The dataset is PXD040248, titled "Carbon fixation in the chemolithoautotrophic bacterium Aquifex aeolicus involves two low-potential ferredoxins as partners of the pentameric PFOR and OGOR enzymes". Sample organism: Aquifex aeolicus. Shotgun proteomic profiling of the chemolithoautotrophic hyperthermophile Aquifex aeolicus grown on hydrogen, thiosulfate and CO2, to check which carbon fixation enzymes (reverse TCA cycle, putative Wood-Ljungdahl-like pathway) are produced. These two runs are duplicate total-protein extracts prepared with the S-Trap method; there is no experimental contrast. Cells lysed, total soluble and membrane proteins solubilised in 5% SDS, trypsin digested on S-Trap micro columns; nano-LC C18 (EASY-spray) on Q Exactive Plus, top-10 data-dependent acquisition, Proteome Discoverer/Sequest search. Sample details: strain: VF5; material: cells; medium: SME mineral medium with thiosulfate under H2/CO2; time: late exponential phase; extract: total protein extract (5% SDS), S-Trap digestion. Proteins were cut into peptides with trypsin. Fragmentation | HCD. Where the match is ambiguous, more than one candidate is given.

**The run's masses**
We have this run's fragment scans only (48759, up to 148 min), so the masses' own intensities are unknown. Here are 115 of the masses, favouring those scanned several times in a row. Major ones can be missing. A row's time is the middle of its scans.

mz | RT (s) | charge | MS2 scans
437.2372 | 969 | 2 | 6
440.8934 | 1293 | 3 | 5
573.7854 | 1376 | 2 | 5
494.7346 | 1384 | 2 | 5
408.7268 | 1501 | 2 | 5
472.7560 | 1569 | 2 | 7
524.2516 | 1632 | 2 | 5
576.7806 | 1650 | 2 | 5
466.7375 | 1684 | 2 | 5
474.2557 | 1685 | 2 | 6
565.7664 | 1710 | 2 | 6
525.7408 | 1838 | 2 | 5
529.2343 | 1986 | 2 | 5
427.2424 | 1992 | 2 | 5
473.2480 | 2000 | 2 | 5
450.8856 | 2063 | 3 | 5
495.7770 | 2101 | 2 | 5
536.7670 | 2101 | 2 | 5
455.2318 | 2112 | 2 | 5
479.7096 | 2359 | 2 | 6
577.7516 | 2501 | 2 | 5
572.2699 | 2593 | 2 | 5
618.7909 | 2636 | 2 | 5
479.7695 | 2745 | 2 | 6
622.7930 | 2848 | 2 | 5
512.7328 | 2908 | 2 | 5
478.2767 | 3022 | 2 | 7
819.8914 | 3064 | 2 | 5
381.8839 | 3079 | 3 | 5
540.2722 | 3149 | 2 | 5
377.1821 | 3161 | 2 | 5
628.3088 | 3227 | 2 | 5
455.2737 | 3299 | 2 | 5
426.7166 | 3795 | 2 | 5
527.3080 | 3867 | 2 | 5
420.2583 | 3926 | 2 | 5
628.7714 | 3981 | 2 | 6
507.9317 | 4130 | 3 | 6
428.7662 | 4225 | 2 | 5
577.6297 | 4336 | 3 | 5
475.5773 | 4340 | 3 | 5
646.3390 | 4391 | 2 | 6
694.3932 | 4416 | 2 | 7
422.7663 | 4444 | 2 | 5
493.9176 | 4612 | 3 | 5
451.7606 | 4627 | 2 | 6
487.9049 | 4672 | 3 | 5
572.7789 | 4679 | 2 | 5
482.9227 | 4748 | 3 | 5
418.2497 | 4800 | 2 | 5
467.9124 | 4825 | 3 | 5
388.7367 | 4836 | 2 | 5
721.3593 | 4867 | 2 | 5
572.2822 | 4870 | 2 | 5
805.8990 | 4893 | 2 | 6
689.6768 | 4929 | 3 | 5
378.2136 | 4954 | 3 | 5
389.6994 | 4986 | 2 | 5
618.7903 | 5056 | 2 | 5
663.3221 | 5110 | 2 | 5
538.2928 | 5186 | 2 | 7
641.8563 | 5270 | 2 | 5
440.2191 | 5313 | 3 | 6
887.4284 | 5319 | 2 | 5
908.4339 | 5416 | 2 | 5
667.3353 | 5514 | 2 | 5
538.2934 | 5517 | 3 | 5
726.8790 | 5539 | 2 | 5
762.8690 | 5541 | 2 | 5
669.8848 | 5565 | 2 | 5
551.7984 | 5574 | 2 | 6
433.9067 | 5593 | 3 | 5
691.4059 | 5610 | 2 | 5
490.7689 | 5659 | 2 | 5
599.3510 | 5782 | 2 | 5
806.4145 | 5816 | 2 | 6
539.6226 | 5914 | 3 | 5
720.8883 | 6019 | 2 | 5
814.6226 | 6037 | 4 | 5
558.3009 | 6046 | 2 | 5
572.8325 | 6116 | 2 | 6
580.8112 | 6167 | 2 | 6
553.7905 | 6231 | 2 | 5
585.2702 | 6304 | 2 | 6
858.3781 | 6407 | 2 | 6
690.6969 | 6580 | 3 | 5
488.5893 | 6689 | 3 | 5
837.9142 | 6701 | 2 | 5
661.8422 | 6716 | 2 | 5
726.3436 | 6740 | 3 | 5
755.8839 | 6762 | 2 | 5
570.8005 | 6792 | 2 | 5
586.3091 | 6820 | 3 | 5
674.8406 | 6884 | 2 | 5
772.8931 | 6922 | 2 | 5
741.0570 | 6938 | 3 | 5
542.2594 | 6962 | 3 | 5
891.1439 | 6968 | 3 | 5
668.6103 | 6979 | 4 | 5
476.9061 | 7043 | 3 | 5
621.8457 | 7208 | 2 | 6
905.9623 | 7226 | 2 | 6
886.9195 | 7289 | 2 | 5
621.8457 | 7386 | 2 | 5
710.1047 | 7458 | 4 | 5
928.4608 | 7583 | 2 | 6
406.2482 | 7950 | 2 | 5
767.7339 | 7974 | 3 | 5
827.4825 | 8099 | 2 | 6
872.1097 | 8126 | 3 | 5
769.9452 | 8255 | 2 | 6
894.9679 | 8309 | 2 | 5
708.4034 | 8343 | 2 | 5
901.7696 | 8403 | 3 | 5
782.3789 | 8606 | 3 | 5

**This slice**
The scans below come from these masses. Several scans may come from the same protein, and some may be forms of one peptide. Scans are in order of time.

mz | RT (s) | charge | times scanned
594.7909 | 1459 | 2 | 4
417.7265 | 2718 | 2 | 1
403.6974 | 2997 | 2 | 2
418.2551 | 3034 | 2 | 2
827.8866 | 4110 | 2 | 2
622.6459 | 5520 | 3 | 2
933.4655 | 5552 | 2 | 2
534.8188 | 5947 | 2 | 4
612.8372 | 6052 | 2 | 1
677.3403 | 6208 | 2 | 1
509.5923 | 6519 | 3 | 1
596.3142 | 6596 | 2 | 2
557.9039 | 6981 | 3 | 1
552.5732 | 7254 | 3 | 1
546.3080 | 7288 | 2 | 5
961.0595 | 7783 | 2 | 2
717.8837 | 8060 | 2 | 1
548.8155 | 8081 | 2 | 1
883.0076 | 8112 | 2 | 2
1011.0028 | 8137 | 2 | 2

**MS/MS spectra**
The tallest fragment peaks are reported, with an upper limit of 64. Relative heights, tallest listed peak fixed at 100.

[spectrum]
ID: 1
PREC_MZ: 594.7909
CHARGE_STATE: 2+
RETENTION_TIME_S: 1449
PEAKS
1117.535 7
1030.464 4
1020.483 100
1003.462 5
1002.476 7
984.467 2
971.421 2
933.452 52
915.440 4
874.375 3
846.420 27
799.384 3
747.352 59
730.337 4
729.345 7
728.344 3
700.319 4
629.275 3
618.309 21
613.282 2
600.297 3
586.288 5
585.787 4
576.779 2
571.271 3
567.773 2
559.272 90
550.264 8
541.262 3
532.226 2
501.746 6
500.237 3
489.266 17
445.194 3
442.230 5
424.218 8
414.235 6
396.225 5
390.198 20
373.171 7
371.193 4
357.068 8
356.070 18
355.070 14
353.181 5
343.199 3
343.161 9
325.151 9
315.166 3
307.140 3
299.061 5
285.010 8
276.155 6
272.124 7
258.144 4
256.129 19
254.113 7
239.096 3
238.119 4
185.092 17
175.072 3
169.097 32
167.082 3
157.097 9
Marked peaks: {"y2": 276.16, "y3": 390.20, "y4": 489.27, "y5": 618.31, "y6": 747.35, "y7": 846.42, "y8": 933.45, "y9": 1020.48, "y10": 1117.54, "y10 2+": 559.27, "b2": 169.10, "b3": 256.13, "b4": 343.16, "b5": 442.23, "b6": 571.27, "b7": 700.32, "b8": 799.38, "y2-H2O": 258.14, "y3-NH3": 373.17, "y5-H2O": 600.30, "y6-H2O": 729.35, "y8-H2O": 915.44, "y9-H2O": 1002.48, "y9-NH3": 1003.46, "y10-H2O 2+": 550.26, "b3-H2O": 238.12, "b4-H2O": 325.15, "b5-H2O": 424.22, "a4": 315.17, "a5": 414.24, "prec-H2O 2+": 585.79, "internal PS-CO": 157.10, "internal PS-H2O": 167.08, "internal SS": 175.07, "internal PS": 185.09, "internal PSS-H2O": 254.11, "internal PSS": 272.12, "internal PSSV": 371.19, "internal SVEE": 445.19, "internal PSSVE": 500.24, "internal PSSVEE": 629.28, "prec-H2O 2+ isotope": 586.29}
Call: APSSVEEVNEK
Probability: 0.99
Source protein: Glyceraldehyde-3-phosphate dehydrogenase (gap, O67161)

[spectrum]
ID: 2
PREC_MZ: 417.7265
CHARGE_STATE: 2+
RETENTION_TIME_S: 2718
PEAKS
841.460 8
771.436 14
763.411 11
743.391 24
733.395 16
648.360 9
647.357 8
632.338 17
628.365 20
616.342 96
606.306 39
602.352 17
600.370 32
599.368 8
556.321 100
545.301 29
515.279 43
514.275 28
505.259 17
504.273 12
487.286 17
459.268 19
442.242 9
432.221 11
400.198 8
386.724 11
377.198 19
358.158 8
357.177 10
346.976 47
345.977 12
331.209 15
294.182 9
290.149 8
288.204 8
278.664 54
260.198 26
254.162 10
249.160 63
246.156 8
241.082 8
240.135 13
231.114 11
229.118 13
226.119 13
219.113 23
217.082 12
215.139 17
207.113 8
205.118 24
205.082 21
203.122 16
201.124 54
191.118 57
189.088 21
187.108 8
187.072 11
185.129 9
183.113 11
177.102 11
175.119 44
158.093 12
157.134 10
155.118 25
Marked peaks: {"y1": 175.12, "y3": 432.22, "y4": 545.30, "y5": 616.34, "y6": 763.41, "b2": 219.11, "b3": 290.15, "y1-NH3": 158.09, "a2": 191.12}
Call: AFALQER
Probability: 0.95
Source protein: ADP-L-glycero-D-manno-heptose-6-epimerase (rfaD, O66675)

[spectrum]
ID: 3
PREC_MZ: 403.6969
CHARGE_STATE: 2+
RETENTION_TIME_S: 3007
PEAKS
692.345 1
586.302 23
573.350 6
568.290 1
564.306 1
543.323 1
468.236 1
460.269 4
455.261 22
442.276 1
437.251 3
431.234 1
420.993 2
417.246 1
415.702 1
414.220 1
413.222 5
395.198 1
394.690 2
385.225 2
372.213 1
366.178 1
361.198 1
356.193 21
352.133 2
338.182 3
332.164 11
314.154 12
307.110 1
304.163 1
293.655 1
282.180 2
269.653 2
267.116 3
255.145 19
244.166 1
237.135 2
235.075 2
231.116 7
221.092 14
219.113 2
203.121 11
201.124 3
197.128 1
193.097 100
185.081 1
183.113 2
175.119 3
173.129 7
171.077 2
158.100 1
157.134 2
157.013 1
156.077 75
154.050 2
Marked peaks: {"y1": 156.08, "y2": 255.15, "y3": 356.19, "y4": 455.26, "y5": 586.30, "y5 2+": 293.66, "b2": 221.09, "b3": 352.13, "y2-H2O": 237.14, "y3-H2O": 338.18, "y4-H2O": 437.25, "y5-H2O": 568.29, "y6-H2O 2+": 366.18, "a2": 193.10, "prec-H2O 2+": 394.69, "internal VT-CO": 173.13, "internal VT-H2O": 183.11, "internal VT": 201.12, "internal MV-CO": 203.12, "internal MV": 231.12, "internal MVT-H2O": 314.15, "internal MVT": 332.16, "internal MVTV": 431.23}
Call: GYMVTVH
Probability: 0.98
Source protein: Glyceraldehyde-3-phosphate dehydrogenase (gap, O67161)

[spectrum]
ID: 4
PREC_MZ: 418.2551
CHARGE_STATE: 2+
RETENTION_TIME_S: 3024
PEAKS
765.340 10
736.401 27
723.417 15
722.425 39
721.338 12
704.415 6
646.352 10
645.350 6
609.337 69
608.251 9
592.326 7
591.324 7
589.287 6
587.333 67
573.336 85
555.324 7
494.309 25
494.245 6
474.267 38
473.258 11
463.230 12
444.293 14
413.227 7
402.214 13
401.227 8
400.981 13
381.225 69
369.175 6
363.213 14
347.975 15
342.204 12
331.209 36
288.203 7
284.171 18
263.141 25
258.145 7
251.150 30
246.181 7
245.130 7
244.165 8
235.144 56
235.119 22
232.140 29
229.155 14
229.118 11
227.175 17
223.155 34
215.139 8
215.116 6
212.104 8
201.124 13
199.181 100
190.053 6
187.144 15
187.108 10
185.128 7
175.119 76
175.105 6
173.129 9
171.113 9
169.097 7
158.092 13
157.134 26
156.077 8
Marked peaks: {"y2": 284.17, "y3": 381.23, "y4": 494.31, "y5": 609.34, "y6": 722.43, "b2": 227.18, "b3": 342.20, "y3-H2O": 363.21, "y5-H2O": 591.32, "y6-H2O": 704.42, "a2": 199.18, "internal DLPH": 463.23}
Call: LLDLPHK
Probability: 0.99
Source protein: Glyceraldehyde-3-phosphate dehydrogenase (gap, O67161)

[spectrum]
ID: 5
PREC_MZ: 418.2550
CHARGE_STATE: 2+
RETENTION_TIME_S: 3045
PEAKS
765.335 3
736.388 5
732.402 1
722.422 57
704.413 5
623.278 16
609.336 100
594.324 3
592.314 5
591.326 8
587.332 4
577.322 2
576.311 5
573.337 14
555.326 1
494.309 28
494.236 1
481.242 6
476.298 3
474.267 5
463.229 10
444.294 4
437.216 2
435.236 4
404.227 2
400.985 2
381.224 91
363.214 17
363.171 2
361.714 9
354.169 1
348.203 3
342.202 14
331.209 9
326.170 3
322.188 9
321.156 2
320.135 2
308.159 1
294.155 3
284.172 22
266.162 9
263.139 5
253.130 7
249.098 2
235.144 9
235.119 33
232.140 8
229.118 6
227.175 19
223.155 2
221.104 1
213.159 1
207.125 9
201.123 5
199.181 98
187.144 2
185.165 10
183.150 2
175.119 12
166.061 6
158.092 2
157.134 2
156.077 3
Same precursor as scan 4 and at about the same time. Shared peaks include that scan's b2, b3, y2, y3, y4, y5 and y6.
Marked peaks: {"y2": 284.17, "y3": 381.22, "y4": 494.31, "y5": 609.34, "y6": 722.42, "y6 2+": 361.71, "b2": 227.18, "b3": 342.20, "y2-H2O": 266.16, "y3-H2O": 363.21, "y4-H2O": 476.30, "y5-H2O": 591.33, "y5-NH3": 592.31, "y6-H2O": 704.41, "a2": 199.18, "internal LD-CO": 201.12, "internal PH-CO": 207.13, "internal LD": 229.12, "internal PH": 235.12, "internal DLP": 326.17, "internal LPH": 348.20, "internal DLPH": 463.23}
Call: LLDLPHK
Probability: 0.99
Source protein: Glyceraldehyde-3-phosphate dehydrogenase (gap, O67161)

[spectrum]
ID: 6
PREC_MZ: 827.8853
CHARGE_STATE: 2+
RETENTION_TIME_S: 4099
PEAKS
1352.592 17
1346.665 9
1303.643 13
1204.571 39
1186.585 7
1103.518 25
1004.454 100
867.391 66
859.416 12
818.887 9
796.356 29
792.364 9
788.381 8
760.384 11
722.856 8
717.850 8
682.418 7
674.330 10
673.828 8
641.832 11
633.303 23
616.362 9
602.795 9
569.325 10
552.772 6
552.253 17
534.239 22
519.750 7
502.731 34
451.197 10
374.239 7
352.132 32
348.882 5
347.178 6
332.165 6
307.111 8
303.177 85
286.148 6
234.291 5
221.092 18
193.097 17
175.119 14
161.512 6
Against scan 3, the neutral mass is about 848.38 Da heavier. Recurring here: scan 3's b2 and b3. Shifted by that mass, divided by the ion's charge: scan 3's y1 to 1004.45 (y8 here), y2 to 1103.52 (y9 here), y3 to 1204.57 (y10 here), y4 to 1303.64 (y11 here), y5 2+ to 717.85 (y12 2+ here).
Marked peaks: {"y1": 175.12, "y2": 303.18, "y5": 633.30, "y6": 796.36, "y7": 867.39, "y8": 1004.45, "y8 2+": 502.73, "y9": 1103.52, "y10": 1204.57, "y10 2+": 602.80, "y11": 1303.64, "y12 2+": 717.85, "b2": 221.09, "b3": 352.13, "b4": 451.20, "b5": 552.25, "b7": 788.38, "b8": 859.42, "b12": 1352.59, "y2-NH3": 286.15, "b5-H2O": 534.24, "a2": 193.10, "a7": 760.38, "prec-H2O 2+": 818.89, "internal MVT": 332.17}
Call: GYMVTVHAYTNDQR
Probability: 0.99
Source protein: Glyceraldehyde-3-phosphate dehydrogenase (gap, O67161)

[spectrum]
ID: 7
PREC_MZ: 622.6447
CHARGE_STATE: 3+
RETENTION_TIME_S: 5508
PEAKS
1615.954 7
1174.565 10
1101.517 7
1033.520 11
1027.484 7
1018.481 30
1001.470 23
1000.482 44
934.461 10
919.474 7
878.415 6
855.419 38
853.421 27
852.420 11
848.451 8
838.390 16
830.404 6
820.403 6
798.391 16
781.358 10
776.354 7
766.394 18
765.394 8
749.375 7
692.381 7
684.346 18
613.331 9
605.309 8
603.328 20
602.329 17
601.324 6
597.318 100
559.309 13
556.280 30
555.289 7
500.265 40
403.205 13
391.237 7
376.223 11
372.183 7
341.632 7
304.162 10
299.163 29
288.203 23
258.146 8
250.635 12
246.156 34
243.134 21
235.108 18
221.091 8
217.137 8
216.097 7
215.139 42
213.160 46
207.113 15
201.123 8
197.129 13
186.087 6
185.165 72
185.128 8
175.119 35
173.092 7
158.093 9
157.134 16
Marked peaks: {"y1": 175.12, "y4": 500.27, "y4 2+": 250.64, "y5": 597.32, "y5 2+": 299.16, "y6": 684.35, "y7": 798.39, "y8": 855.42, "y9": 1018.48, "y11": 1174.57, "b2": 213.16, "b3": 376.22, "b9": 848.45, "y1-NH3": 158.09, "y7-NH3": 781.36, "y8-NH3": 838.39, "a2": 185.17, "internal YA-CO": 207.11, "internal SAG": 216.10, "internal YG": 221.09, "internal YA": 235.11}
Call: VIYASSAGVYGNSPPPMR
Probability: 0.99
Source protein: ADP-L-glycero-D-manno-heptose-6-epimerase (rfaD, O66675)

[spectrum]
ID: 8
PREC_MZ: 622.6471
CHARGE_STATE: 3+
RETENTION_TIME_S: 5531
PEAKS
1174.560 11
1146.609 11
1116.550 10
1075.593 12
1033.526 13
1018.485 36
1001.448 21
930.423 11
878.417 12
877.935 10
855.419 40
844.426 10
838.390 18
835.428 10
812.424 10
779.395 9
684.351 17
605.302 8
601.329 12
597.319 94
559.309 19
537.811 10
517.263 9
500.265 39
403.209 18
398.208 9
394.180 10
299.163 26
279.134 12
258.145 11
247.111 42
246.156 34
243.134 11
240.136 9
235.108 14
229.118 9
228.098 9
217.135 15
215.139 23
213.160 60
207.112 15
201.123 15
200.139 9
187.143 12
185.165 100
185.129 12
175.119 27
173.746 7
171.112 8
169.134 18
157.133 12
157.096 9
Same precursor as scan 7 and at about the same time. The peaks in common include that scan's y1, y4, y5, y5 2+, y6, y8, y9 and y11.
Marked peaks: {"y1": 175.12, "y3": 403.21, "y4": 500.27, "y5": 597.32, "y5 2+": 299.16, "y6": 684.35, "y8": 855.42, "y9": 1018.49, "y11": 1174.56, "b2": 213.16, "y8-NH3": 838.39, "y9-NH3": 1001.45, "a2": 185.17, "internal GV": 157.10, "internal YA-CO": 207.11, "internal YA": 235.11}
Call: VIYASSAGVYGNSPPPMR
Probability: 0.99
Source protein: ADP-L-glycero-D-manno-heptose-6-epimerase (rfaD, O66675)

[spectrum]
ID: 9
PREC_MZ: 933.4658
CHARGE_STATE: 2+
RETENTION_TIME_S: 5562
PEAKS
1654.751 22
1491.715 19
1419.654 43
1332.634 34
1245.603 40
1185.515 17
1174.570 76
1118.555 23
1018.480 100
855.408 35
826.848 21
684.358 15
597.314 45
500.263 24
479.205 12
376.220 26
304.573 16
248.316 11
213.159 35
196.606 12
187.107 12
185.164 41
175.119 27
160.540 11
Same neutral mass as scan 8, at another charge. Recurring here: that scan's b2, y1, y4, y5, y6, y8, y9 and y11.
Marked peaks: {"y1": 175.12, "y4": 500.26, "y5": 597.31, "y6": 684.36, "y8": 855.41, "y9": 1018.48, "y11": 1174.57, "y12": 1245.60, "y13": 1332.63, "y14": 1419.65, "b2": 213.16, "b3": 376.22, "a2": 185.16}
Call: VIYASSAGVYGNSPPPMR
Probability: 0.99
Source protein: ADP-L-glycero-D-manno-heptose-6-epimerase (rfaD, O66675)

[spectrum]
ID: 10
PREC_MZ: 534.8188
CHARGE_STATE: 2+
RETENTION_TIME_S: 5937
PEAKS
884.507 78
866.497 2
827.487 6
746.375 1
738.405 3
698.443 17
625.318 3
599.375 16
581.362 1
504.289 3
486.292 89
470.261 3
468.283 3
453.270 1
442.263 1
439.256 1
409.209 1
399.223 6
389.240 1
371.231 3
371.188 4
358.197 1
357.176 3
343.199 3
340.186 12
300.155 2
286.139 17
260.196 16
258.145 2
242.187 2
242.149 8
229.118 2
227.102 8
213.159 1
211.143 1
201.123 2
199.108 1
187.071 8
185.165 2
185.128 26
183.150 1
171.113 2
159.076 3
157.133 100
Marked peaks: {"y2": 260.20, "y3": 389.24, "y4": 486.29, "y5": 599.38, "y6": 698.44, "y7": 827.49, "y8": 884.51, "b2": 185.13, "b3": 242.15, "b4": 371.19, "b5": 470.26, "y2-H2O": 242.19, "y3-H2O": 371.23, "y4-H2O": 468.28, "y5-H2O": 581.36, "y8-H2O": 866.50, "a2": 157.13, "a4": 343.20, "a5": 442.26, "internal GE-CO": 159.08, "internal IG": 171.11, "internal IP-CO": 183.15, "internal VI-CO": 185.17, "internal GE": 187.07, "internal PE-CO": 199.11, "internal EV-CO": 201.12, "internal IP": 211.14, "internal VI": 213.16, "internal PE": 227.10, "internal EV": 229.12, "internal GEV": 286.14, "internal IGE": 300.16, "internal IPE": 340.19, "internal IGEV": 399.22, "internal EVIP": 439.26, "internal IPEL": 453.27}
Call: AIGEVIPELK
Probability: 0.99
Source protein: Glyceraldehyde-3-phosphate dehydrogenase (gap, O67161)

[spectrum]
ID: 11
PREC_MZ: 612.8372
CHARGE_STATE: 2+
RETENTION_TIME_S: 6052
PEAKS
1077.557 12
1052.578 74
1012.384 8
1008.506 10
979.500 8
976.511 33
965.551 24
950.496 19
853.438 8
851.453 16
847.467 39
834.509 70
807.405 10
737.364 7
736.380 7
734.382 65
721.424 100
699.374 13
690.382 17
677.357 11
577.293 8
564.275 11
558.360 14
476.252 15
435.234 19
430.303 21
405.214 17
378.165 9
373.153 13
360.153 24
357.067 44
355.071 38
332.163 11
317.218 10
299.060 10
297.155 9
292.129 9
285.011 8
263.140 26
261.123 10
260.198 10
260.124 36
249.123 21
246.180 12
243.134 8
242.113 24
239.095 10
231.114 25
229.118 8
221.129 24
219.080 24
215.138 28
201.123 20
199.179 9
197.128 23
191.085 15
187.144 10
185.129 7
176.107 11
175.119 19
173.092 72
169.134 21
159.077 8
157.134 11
Marked peaks: {"y2": 246.18, "y3": 317.22, "y4": 430.30, "y5": 558.36, "y6": 721.42, "y7": 834.51, "y8": 965.55, "y9": 1052.58, "b2": 173.09, "b3": 260.12, "b3-H2O": 242.11, "b4-H2O": 373.15, "internal SMI": 332.16, "internal IYQ": 405.21, "internal YQLA": 476.25}
Call: TASMIYQLAVK
Probability: 0.99
Source protein: ADP-L-glycero-D-manno-heptose-6-epimerase (rfaD, O66675)
Looks chimeric with: EFPYLSSEVR, charge 2, m/z 613.81; its peaks: y1 175.12, y5 577.29, y6 690.38, y7 853.44, y8 950.50

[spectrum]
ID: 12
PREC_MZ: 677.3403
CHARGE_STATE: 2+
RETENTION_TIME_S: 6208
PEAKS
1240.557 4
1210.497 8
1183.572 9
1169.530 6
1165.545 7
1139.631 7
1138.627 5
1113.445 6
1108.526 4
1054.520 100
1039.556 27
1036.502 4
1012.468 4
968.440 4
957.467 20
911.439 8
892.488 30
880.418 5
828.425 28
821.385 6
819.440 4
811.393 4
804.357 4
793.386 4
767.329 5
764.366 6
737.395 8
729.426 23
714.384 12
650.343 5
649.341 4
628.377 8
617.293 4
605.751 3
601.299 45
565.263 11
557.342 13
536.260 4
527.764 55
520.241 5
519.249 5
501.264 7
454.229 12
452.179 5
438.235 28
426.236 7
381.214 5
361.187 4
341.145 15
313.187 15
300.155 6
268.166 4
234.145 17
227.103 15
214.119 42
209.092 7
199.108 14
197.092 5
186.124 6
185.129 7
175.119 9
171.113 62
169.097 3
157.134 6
Marked peaks: {"y2": 234.15, "y3": 381.21, "y4": 438.24, "y5": 601.30, "y6": 714.38, "y7": 828.43, "y8": 957.47, "y9": 1054.52, "y9 2+": 527.76, "y10": 1183.57, "b2": 171.11, "b3": 300.16, "y7-NH3": 811.39, "y9-H2O": 1036.50, "y9-NH3 2+": 519.25, "y10-H2O": 1165.55, "internal EP-CO": 199.11, "internal EP-H2O": 209.09, "internal EP": 227.10, "internal PEN": 341.15, "internal PENI": 454.23, "internal ENIY": 520.24, "internal PENIY": 617.29}
Call: GLEPENIYGFSK
Probability: 0.99
Source protein: ADP-L-glycero-D-manno-heptose-6-epimerase (rfaD, O66675)
Looks chimeric with: VNVFYTAPTAIR, charge 2, m/z 676.37; its peaks: y1 175.12, b2 214.12, b3 313.19, y5 557.34, y6 628.38, y7 729.43, y8 892.49, y9 1039.56, y10 1138.63

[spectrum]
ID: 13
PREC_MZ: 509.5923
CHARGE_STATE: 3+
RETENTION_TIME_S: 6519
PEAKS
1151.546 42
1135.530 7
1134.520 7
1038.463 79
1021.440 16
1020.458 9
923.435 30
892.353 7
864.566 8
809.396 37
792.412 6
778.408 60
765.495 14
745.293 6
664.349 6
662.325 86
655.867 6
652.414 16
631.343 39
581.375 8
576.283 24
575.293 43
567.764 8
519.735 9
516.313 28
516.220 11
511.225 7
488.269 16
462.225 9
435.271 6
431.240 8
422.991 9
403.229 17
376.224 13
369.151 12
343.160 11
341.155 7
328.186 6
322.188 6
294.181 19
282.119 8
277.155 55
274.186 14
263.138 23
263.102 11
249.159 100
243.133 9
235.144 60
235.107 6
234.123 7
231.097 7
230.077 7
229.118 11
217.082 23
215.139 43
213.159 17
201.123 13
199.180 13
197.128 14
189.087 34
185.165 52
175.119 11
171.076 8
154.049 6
Marked peaks: {"y2": 294.18, "y3": 431.24, "y5": 575.29, "y6": 662.33, "y7": 809.40, "y8": 923.44, "y8 2+": 462.23, "y9": 1038.46, "y9 2+": 519.74, "y10": 1151.55, "y10 2+": 576.28, "b2": 277.16, "b3": 376.22, "y9-H2O": 1020.46, "y9-NH3": 1021.44, "y9-NH3 2+": 511.23, "y10-NH3": 1134.52, "y10-NH3 2+": 567.76, "a2": 249.16, "internal VL-CO": 185.17, "internal LD-CO": 201.12, "internal VL": 213.16, "internal LD": 229.12, "internal DN": 230.08, "internal FS": 235.11, "internal YV-CO": 235.14, "internal YV": 263.14, "internal SGH": 282.12, "internal VLD": 328.19, "internal LDN": 343.16, "internal SSGH": 369.15, "y10-NH3 isotope": 1135.53}
Call: IYVLDNFSSGHFK
Probability: 0.99
Source protein: ADP-L-glycero-D-manno-heptose-6-epimerase (rfaD, O66675)
Looks chimeric with: SETDTEVIAHLIAK, charge 3, m/z 509.61; its peaks: b2 217.08, y5 581.38, y6 652.41, y7 765.50, y8 864.57

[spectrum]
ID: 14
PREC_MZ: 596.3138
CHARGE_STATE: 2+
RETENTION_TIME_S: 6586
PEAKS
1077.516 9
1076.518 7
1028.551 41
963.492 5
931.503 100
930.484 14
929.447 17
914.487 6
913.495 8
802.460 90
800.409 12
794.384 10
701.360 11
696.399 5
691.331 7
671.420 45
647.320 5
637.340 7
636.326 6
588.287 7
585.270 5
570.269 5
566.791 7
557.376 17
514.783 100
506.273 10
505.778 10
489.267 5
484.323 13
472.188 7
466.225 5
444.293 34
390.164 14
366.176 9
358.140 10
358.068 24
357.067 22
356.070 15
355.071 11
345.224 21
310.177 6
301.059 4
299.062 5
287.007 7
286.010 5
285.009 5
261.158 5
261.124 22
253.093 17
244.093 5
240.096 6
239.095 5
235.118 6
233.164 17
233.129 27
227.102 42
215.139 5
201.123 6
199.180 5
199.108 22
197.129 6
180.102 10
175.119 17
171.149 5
Marked peaks: {"y1": 175.12, "y3": 345.22, "y4": 444.29, "y5": 557.38, "y6": 671.42, "y7": 802.46, "y8": 931.50, "y9": 1028.55, "y9 2+": 514.78, "b2": 261.12, "b3": 390.16, "y8-H2O": 913.50, "y9-H2O 2+": 505.78, "y9-NH3 2+": 506.27, "a2": 233.13, "internal PE-CO": 199.11, "internal PE": 227.10, "internal PEM": 358.14, "internal PEMN": 472.19, "internal PEMNI": 585.27}
Call: YPEMNIVGLR
Probability: 0.99
Source protein: ADP-L-glycero-D-manno-heptose-6-epimerase (rfaD, O66675)

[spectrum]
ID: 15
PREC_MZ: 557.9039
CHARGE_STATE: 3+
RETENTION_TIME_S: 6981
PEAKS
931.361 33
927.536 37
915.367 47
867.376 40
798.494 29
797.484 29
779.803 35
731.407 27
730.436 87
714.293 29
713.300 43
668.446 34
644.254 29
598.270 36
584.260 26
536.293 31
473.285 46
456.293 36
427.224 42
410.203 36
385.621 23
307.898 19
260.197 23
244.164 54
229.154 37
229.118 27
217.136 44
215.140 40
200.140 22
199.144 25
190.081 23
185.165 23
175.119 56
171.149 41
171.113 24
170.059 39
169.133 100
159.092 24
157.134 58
Marked peaks: {"y1": 175.12, "y4": 598.27, "y5": 713.30, "y7": 915.37, "y11 2+": 714.29, "y12 2+": 779.80, "b5": 644.25, "a2": 217.14}
Call: LMM(ox)DHIAMDYMER
Probability: 0.95
Source protein: ADP-L-glycero-D-manno-heptose-6-epimerase (rfaD, O66675)

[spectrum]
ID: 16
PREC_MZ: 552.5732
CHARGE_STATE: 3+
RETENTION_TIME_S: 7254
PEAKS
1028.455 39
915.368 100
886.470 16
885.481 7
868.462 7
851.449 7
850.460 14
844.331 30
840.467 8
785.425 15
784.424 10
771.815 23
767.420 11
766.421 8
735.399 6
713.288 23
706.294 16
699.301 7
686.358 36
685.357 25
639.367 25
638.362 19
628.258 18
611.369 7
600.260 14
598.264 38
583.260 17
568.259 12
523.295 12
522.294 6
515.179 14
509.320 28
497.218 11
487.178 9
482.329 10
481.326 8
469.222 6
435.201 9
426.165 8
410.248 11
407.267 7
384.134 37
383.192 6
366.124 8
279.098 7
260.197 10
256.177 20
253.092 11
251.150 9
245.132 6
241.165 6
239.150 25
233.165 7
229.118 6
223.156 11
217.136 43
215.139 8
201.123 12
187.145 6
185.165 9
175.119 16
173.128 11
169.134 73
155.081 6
Compared with scan 15, this peptide measures about 15.99 Da lighter. Recurring here: scan 15's y1, y4, y5 and y7. Moved by the same mass, divided by the ion's charge: scan 15's b5 to 628.26, y11 2+ to 706.29, y12 2+ to 771.82.
Marked peaks: {"y1": 175.12, "y3": 435.20, "y4": 598.26, "y5": 713.29, "y6": 844.33, "y7": 915.37, "y8": 1028.46, "y9 2+": 583.26, "y11 2+": 706.29, "y12 2+": 771.82, "b2": 245.13, "b5": 628.26, "a2": 217.14, "a5": 600.26, "internal MDH": 384.13, "internal MDHI": 497.22}
Call: LMMDHIAMDYMER
Probability: 0.99
Source protein: ADP-L-glycero-D-manno-heptose-6-epimerase (rfaD, O66675)

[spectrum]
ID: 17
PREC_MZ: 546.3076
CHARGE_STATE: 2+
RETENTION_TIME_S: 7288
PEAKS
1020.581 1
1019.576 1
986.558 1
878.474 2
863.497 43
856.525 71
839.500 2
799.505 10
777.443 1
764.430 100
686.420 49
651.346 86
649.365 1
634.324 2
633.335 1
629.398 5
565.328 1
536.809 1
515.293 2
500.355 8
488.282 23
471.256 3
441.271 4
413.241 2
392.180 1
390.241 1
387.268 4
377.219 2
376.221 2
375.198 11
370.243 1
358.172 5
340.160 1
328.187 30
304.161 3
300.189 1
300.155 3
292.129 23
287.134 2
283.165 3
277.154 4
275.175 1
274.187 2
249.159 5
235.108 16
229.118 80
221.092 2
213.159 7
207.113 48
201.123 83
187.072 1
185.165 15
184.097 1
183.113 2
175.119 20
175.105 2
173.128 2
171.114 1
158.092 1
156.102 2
Marked peaks: {"y1": 175.12, "y2": 304.16, "y3": 375.20, "y4": 488.28, "y5": 651.35, "y6": 764.43, "y7": 863.50, "b2": 229.12, "b3": 328.19, "b4": 441.27, "y1-NH3": 158.09, "y2-NH3": 287.13, "y3-NH3": 358.17, "y4-NH3": 471.26, "y5-H2O": 633.34, "y5-NH3": 634.32, "a2": 201.12, "a3": 300.19, "internal LV-CO": 185.17, "internal LV": 213.16, "internal IY-CO": 249.16, "internal IY": 277.15, "internal VIY": 376.22, "internal IYL": 390.24}
Call: DLVIYLAER
Probability: 0.99
Source protein: Glyceraldehyde-3-phosphate dehydrogenase (gap, O67161)

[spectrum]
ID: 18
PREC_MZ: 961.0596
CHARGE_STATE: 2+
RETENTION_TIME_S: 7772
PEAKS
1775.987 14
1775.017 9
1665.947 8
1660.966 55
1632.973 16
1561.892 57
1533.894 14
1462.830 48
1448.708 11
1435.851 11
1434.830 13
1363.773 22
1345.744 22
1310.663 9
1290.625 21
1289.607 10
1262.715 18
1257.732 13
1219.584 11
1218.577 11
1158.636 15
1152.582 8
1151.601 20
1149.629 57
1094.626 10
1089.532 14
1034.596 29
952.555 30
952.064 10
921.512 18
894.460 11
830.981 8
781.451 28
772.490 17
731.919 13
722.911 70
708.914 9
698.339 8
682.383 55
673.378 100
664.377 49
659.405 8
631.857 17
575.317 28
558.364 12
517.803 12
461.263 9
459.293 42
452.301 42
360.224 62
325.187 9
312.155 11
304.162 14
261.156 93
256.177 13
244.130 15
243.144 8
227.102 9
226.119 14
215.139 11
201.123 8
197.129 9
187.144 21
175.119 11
Marked peaks: {"y2": 261.16, "y3": 360.22, "y4": 459.29, "y5": 558.36, "y6": 659.41, "y7": 772.49, "y12": 1257.73, "y16": 1665.95, "b2": 256.18, "b4": 452.30, "b6": 664.38, "b9": 921.51, "b9 2+": 461.26, "b10": 1034.60, "b10 2+": 517.80, "b11": 1149.63, "b11 2+": 575.32, "b12": 1262.72, "b12 2+": 631.86, "b13": 1363.77, "b13 2+": 682.38, "b14": 1462.83, "b14 2+": 731.92, "b15": 1561.89, "b15 2+": 781.45, "b16": 1660.97, "b16 2+": 830.98, "b17": 1775.02, "y2-H2O": 243.14, "y2-NH3": 244.13, "b13-H2O": 1345.74, "b13-H2O 2+": 673.38, "b14-H2O 2+": 722.91, "a14": 1434.83, "a15": 1533.89, "a16": 1632.97, "prec-H2O 2+": 952.06, "prec-NH3 2+": 952.56, "internal LT-CO": 187.14, "internal VP": 197.13, "internal SL": 201.12, "internal LT": 215.14, "internal VPD": 312.16}
Call: RVPVPDGSLIDLTVVVNK
Probability: 0.99
Source protein: Glyceraldehyde-3-phosphate dehydrogenase (gap, O67161)

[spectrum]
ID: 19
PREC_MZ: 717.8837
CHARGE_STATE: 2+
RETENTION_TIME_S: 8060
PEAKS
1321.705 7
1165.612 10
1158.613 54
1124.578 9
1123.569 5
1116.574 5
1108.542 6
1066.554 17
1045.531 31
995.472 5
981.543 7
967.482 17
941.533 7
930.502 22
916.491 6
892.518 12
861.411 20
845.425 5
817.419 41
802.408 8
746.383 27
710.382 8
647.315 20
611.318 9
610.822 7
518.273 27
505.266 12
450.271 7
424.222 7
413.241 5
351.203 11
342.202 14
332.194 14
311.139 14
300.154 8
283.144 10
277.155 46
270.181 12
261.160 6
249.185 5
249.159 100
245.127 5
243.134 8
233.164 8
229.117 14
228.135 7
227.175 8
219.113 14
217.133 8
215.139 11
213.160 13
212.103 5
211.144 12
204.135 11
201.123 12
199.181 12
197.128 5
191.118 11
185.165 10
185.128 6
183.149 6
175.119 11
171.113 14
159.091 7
Marked peaks: {"y3": 332.19, "y4": 518.27, "y5": 647.32, "y6": 746.38, "y7": 817.42, "y8": 930.50, "y9": 1045.53, "y10": 1158.61, "b2": 277.16, "b4": 505.27, "y2-NH3": 201.12, "a2": 249.16, "internal AV": 171.11, "internal LA": 185.13, "internal IL-CO": 199.18, "internal IL": 227.18, "internal LD": 229.12, "internal DLA": 300.15, "internal ILD": 342.20, "internal LDLA": 413.24, "imm. W": 159.09}
Call: YILDLAVEWNAK
Probability: 0.99
Source protein: ADP-L-glycero-D-manno-heptose-6-epimerase (rfaD, O66675)

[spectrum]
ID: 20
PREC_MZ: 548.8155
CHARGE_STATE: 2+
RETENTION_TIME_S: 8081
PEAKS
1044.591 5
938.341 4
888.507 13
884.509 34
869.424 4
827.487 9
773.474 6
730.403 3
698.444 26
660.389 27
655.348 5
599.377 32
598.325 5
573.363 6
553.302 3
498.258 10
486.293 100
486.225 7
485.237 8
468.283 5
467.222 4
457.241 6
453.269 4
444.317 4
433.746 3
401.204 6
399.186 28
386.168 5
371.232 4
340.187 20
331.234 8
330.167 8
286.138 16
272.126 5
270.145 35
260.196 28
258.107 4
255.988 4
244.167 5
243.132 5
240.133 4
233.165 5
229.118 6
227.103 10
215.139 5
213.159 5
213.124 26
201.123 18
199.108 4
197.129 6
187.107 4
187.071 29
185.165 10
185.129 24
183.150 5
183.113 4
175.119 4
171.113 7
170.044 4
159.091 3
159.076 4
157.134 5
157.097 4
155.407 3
Compared with scan 10, the neutral mass is about 27.99 Da heavier. The peaks in common include scan 10's y2, y4, y5, y6, y7 and y8. Shifted by that mass: scan 10's b2 to 213.12, b3 to 270.15, b4 to 399.19, b5 to 498.26.
Marked peaks: {"y2": 260.20, "y4": 486.29, "y5": 599.38, "y6": 698.44, "y7": 827.49, "y8": 884.51, "b2": 213.12, "b3": 270.15, "b4": 399.19, "b5": 498.26, "y3-H2O": 371.23, "y4-H2O": 468.28, "a2": 185.13, "internal GE-CO": 159.08, "internal IG": 171.11, "internal VI-CO": 185.17, "internal GE": 187.07, "internal PE-CO": 199.11, "internal EV-CO": 201.12, "internal VI": 213.16, "internal EL-CO": 215.14, "internal PE": 227.10, "internal EV": 229.12, "internal EL": 243.13, "internal GEV": 286.14, "internal IPE": 340.19, "internal IPEL": 453.27}
Call: (fo)-AIGEVIPELK
Probability: 0.90
Source protein: Glyceraldehyde-3-phosphate dehydrogenase (gap, O67161)

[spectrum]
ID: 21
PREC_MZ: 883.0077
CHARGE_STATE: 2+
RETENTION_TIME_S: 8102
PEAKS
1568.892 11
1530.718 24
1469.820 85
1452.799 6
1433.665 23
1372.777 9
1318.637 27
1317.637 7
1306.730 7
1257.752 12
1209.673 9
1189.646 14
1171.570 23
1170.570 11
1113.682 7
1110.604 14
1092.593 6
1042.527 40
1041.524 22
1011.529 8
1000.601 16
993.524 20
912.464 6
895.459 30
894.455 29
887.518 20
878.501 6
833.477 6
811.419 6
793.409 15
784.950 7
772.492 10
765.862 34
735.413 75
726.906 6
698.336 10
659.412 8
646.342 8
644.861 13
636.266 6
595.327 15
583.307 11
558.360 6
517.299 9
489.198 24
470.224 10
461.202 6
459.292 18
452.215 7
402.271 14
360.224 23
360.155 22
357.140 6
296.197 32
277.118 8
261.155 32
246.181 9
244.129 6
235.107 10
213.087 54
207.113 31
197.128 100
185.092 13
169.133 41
Compared with scan 18, the neutral mass is about 156.10 Da lighter. Shared peaks include that scan's y2, y3, y4, y5, y6, y7 and y12. Shifted by that mass: that scan's b4 to 296.20 (b3 here), b10 to 878.50 (b9 here), b11 to 993.52 (b10 here), b14 to 1306.73 (b13 here).
Marked peaks: {"y2": 261.16, "y3": 360.22, "y4": 459.29, "y5": 558.36, "y6": 659.41, "y7": 772.49, "y8": 887.52, "y9": 1000.60, "y10": 1113.68, "y12": 1257.75, "y13": 1372.78, "y14": 1469.82, "y14 2+": 735.41, "y15": 1568.89, "y15 2+": 784.95, "y16 2+": 833.48, "b2": 197.13, "b3": 296.20, "b9": 878.50, "b10": 993.52, "b13": 1306.73, "y2-NH3": 244.13, "y14-NH3": 1452.80, "y14-NH3 2+": 726.91, "b12-H2O": 1189.65, "a2": 169.13, "internal PD-CO": 185.09, "internal PD": 213.09, "internal PDGS": 357.14, "internal PDGSL": 470.22, "internal PDGSLI": 583.31}
Call: VPVPDGSLIDLTVVVNK
Probability: 0.99
Source protein: Glyceraldehyde-3-phosphate dehydrogenase (gap, O67161)
Looks chimeric with: AYPDFEFTFEDGVVK, charge 2, m/z 882.41; its peaks: b2 235.11, y2 246.18, y4 402.27, y5 517.30, y6 646.34, y7 793.41, y8 894.46, y9 1041.52, y10 1170.57, y11 1317.64

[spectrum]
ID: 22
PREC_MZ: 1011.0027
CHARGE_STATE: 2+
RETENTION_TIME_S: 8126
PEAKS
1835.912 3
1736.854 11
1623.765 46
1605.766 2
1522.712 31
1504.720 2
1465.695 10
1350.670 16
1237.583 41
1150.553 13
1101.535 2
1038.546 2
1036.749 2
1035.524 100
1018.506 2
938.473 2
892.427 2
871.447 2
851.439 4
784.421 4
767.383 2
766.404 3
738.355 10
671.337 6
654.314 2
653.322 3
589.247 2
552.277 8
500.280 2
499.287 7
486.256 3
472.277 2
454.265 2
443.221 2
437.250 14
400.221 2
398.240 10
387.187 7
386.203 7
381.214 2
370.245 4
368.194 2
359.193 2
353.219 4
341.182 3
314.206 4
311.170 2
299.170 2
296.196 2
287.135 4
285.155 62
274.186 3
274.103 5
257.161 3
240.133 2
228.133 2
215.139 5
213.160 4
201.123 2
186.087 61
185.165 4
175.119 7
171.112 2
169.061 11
Marked peaks: {"y1": 175.12, "y2": 274.19, "y3": 437.25, "y4": 552.28, "y5": 738.36, "y6": 851.44, "y7": 938.47, "y8": 1035.52, "y9": 1150.55, "y10": 1237.58, "y11": 1350.67, "y12": 1465.70, "y13": 1522.71, "y14": 1623.77, "y15": 1736.85, "y16": 1835.91, "b2": 186.09, "b3": 285.16, "b4": 398.24, "b5": 499.29, "b7": 671.34, "b8": 784.42, "b9": 871.45, "y8-NH3": 1018.51, "y14-H2O": 1605.77, "b2-NH3": 169.06, "b4-NH3": 381.21, "b7-H2O": 653.32, "b7-NH3": 654.31, "b8-H2O": 766.40, "a3": 257.16, "a4": 370.25, "internal VI-CO": 185.17, "internal IS": 201.12, "internal VI": 213.16, "internal IT": 215.14, "internal QV": 228.13, "internal TGD": 274.10, "internal VIT-H2O": 296.20, "internal VIT": 314.21, "internal ITGD": 387.19}
Call: GQVITGDISDPSLWDYVR
Probability: 0.99
Source protein: ADP-L-glycero-D-manno-heptose-6-epimerase (rfaD, O66675)

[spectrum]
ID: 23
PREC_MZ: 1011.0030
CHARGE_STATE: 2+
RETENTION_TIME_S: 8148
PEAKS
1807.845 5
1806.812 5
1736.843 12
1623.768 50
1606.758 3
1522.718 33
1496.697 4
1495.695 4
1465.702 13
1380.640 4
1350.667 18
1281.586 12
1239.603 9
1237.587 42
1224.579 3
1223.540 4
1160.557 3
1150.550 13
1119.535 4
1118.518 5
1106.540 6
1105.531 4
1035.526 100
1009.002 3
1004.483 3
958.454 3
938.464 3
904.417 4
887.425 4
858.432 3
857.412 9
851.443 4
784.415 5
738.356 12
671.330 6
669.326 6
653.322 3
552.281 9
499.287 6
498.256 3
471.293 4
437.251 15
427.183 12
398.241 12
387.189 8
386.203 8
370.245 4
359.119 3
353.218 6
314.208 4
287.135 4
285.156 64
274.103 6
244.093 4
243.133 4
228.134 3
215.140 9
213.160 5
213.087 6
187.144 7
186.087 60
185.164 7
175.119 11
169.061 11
The same precursor as scan 22 and at about the same time. Recurring here: that scan's y8, y9, y10, y11, y12, y13, y14 and y15.
Marked peaks: {"y1": 175.12, "y3": 437.25, "y4": 552.28, "y5": 738.36, "y6": 851.44, "y7": 938.46, "y8": 1035.53, "y9": 1150.55, "y10": 1237.59, "y11": 1350.67, "y12": 1465.70, "y13": 1522.72, "y14": 1623.77, "y15": 1736.84, "b2": 186.09, "b3": 285.16, "b4": 398.24, "b5": 499.29, "b7": 671.33, "b8": 784.42, "y14-NH3": 1606.76, "b2-NH3": 169.06, "b7-H2O": 653.32, "a4": 370.25, "a5": 471.29, "internal VI-CO": 185.16, "internal IT-CO": 187.14, "internal DP": 213.09, "internal VI": 213.16, "internal IT": 215.14, "internal QV": 228.13, "internal TGD": 274.10, "internal VIT": 314.21, "internal ITGD": 387.19}
Call: GQVITGDISDPSLWDYVR
Probability: 0.99
Source protein: ADP-L-glycero-D-manno-heptose-6-epimerase (rfaD, O66675)

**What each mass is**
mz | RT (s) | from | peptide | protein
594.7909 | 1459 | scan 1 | APSSVEEVNEK | gap
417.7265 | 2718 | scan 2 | AFALQER | rfaD
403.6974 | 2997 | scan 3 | GYMVTVH | gap
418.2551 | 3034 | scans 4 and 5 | LLDLPHK | gap
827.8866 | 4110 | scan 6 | GYMVTVHAYTNDQR | gap
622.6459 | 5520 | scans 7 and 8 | VIYASSAGVYGNSPPPMR | rfaD
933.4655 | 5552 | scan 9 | VIYASSAGVYGNSPPPMR | rfaD
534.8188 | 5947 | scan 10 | AIGEVIPELK | gap
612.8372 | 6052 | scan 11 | TASMIYQLAVK | rfaD
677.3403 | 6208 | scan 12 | GLEPENIYGFSK | rfaD
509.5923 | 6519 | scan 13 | IYVLDNFSSGHFK | rfaD
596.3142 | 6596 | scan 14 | YPEMNIVGLR | rfaD
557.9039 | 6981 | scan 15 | LMM(ox)DHIAMDYMER | rfaD
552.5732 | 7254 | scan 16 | LMMDHIAMDYMER | rfaD
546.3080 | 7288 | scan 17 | DLVIYLAER | gap
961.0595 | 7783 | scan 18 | RVPVPDGSLIDLTVVVNK | gap
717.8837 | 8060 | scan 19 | YILDLAVEWNAK | rfaD
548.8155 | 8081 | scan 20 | (fo)-AIGEVIPELK | gap
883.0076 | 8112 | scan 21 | VPVPDGSLIDLTVVVNK | gap
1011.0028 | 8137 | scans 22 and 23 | GQVITGDISDPSLWDYVR | rfaD

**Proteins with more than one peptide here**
- Scans 1, 3, 4, 5, 6, 10, 17, 18, 20 and 21: 8 peptides of Glyceraldehyde-3-phosphate dehydrogenase (gap, O67161). These scans cover residues 173-193, 215-224, 233-261 and 332-340 of its 342 residues.
- Scans 2, 7, 8, 9, 11, 12, 13, 14, 15, 16, 19, 22 and 23: 9 peptides of ADP-L-glycero-D-manno-heptose-6-epimerase (rfaD, O66675). These scans cover residues 17-23, 29-41, 48-65, 100-129, 133-167 and 182-192 of its 310 residues.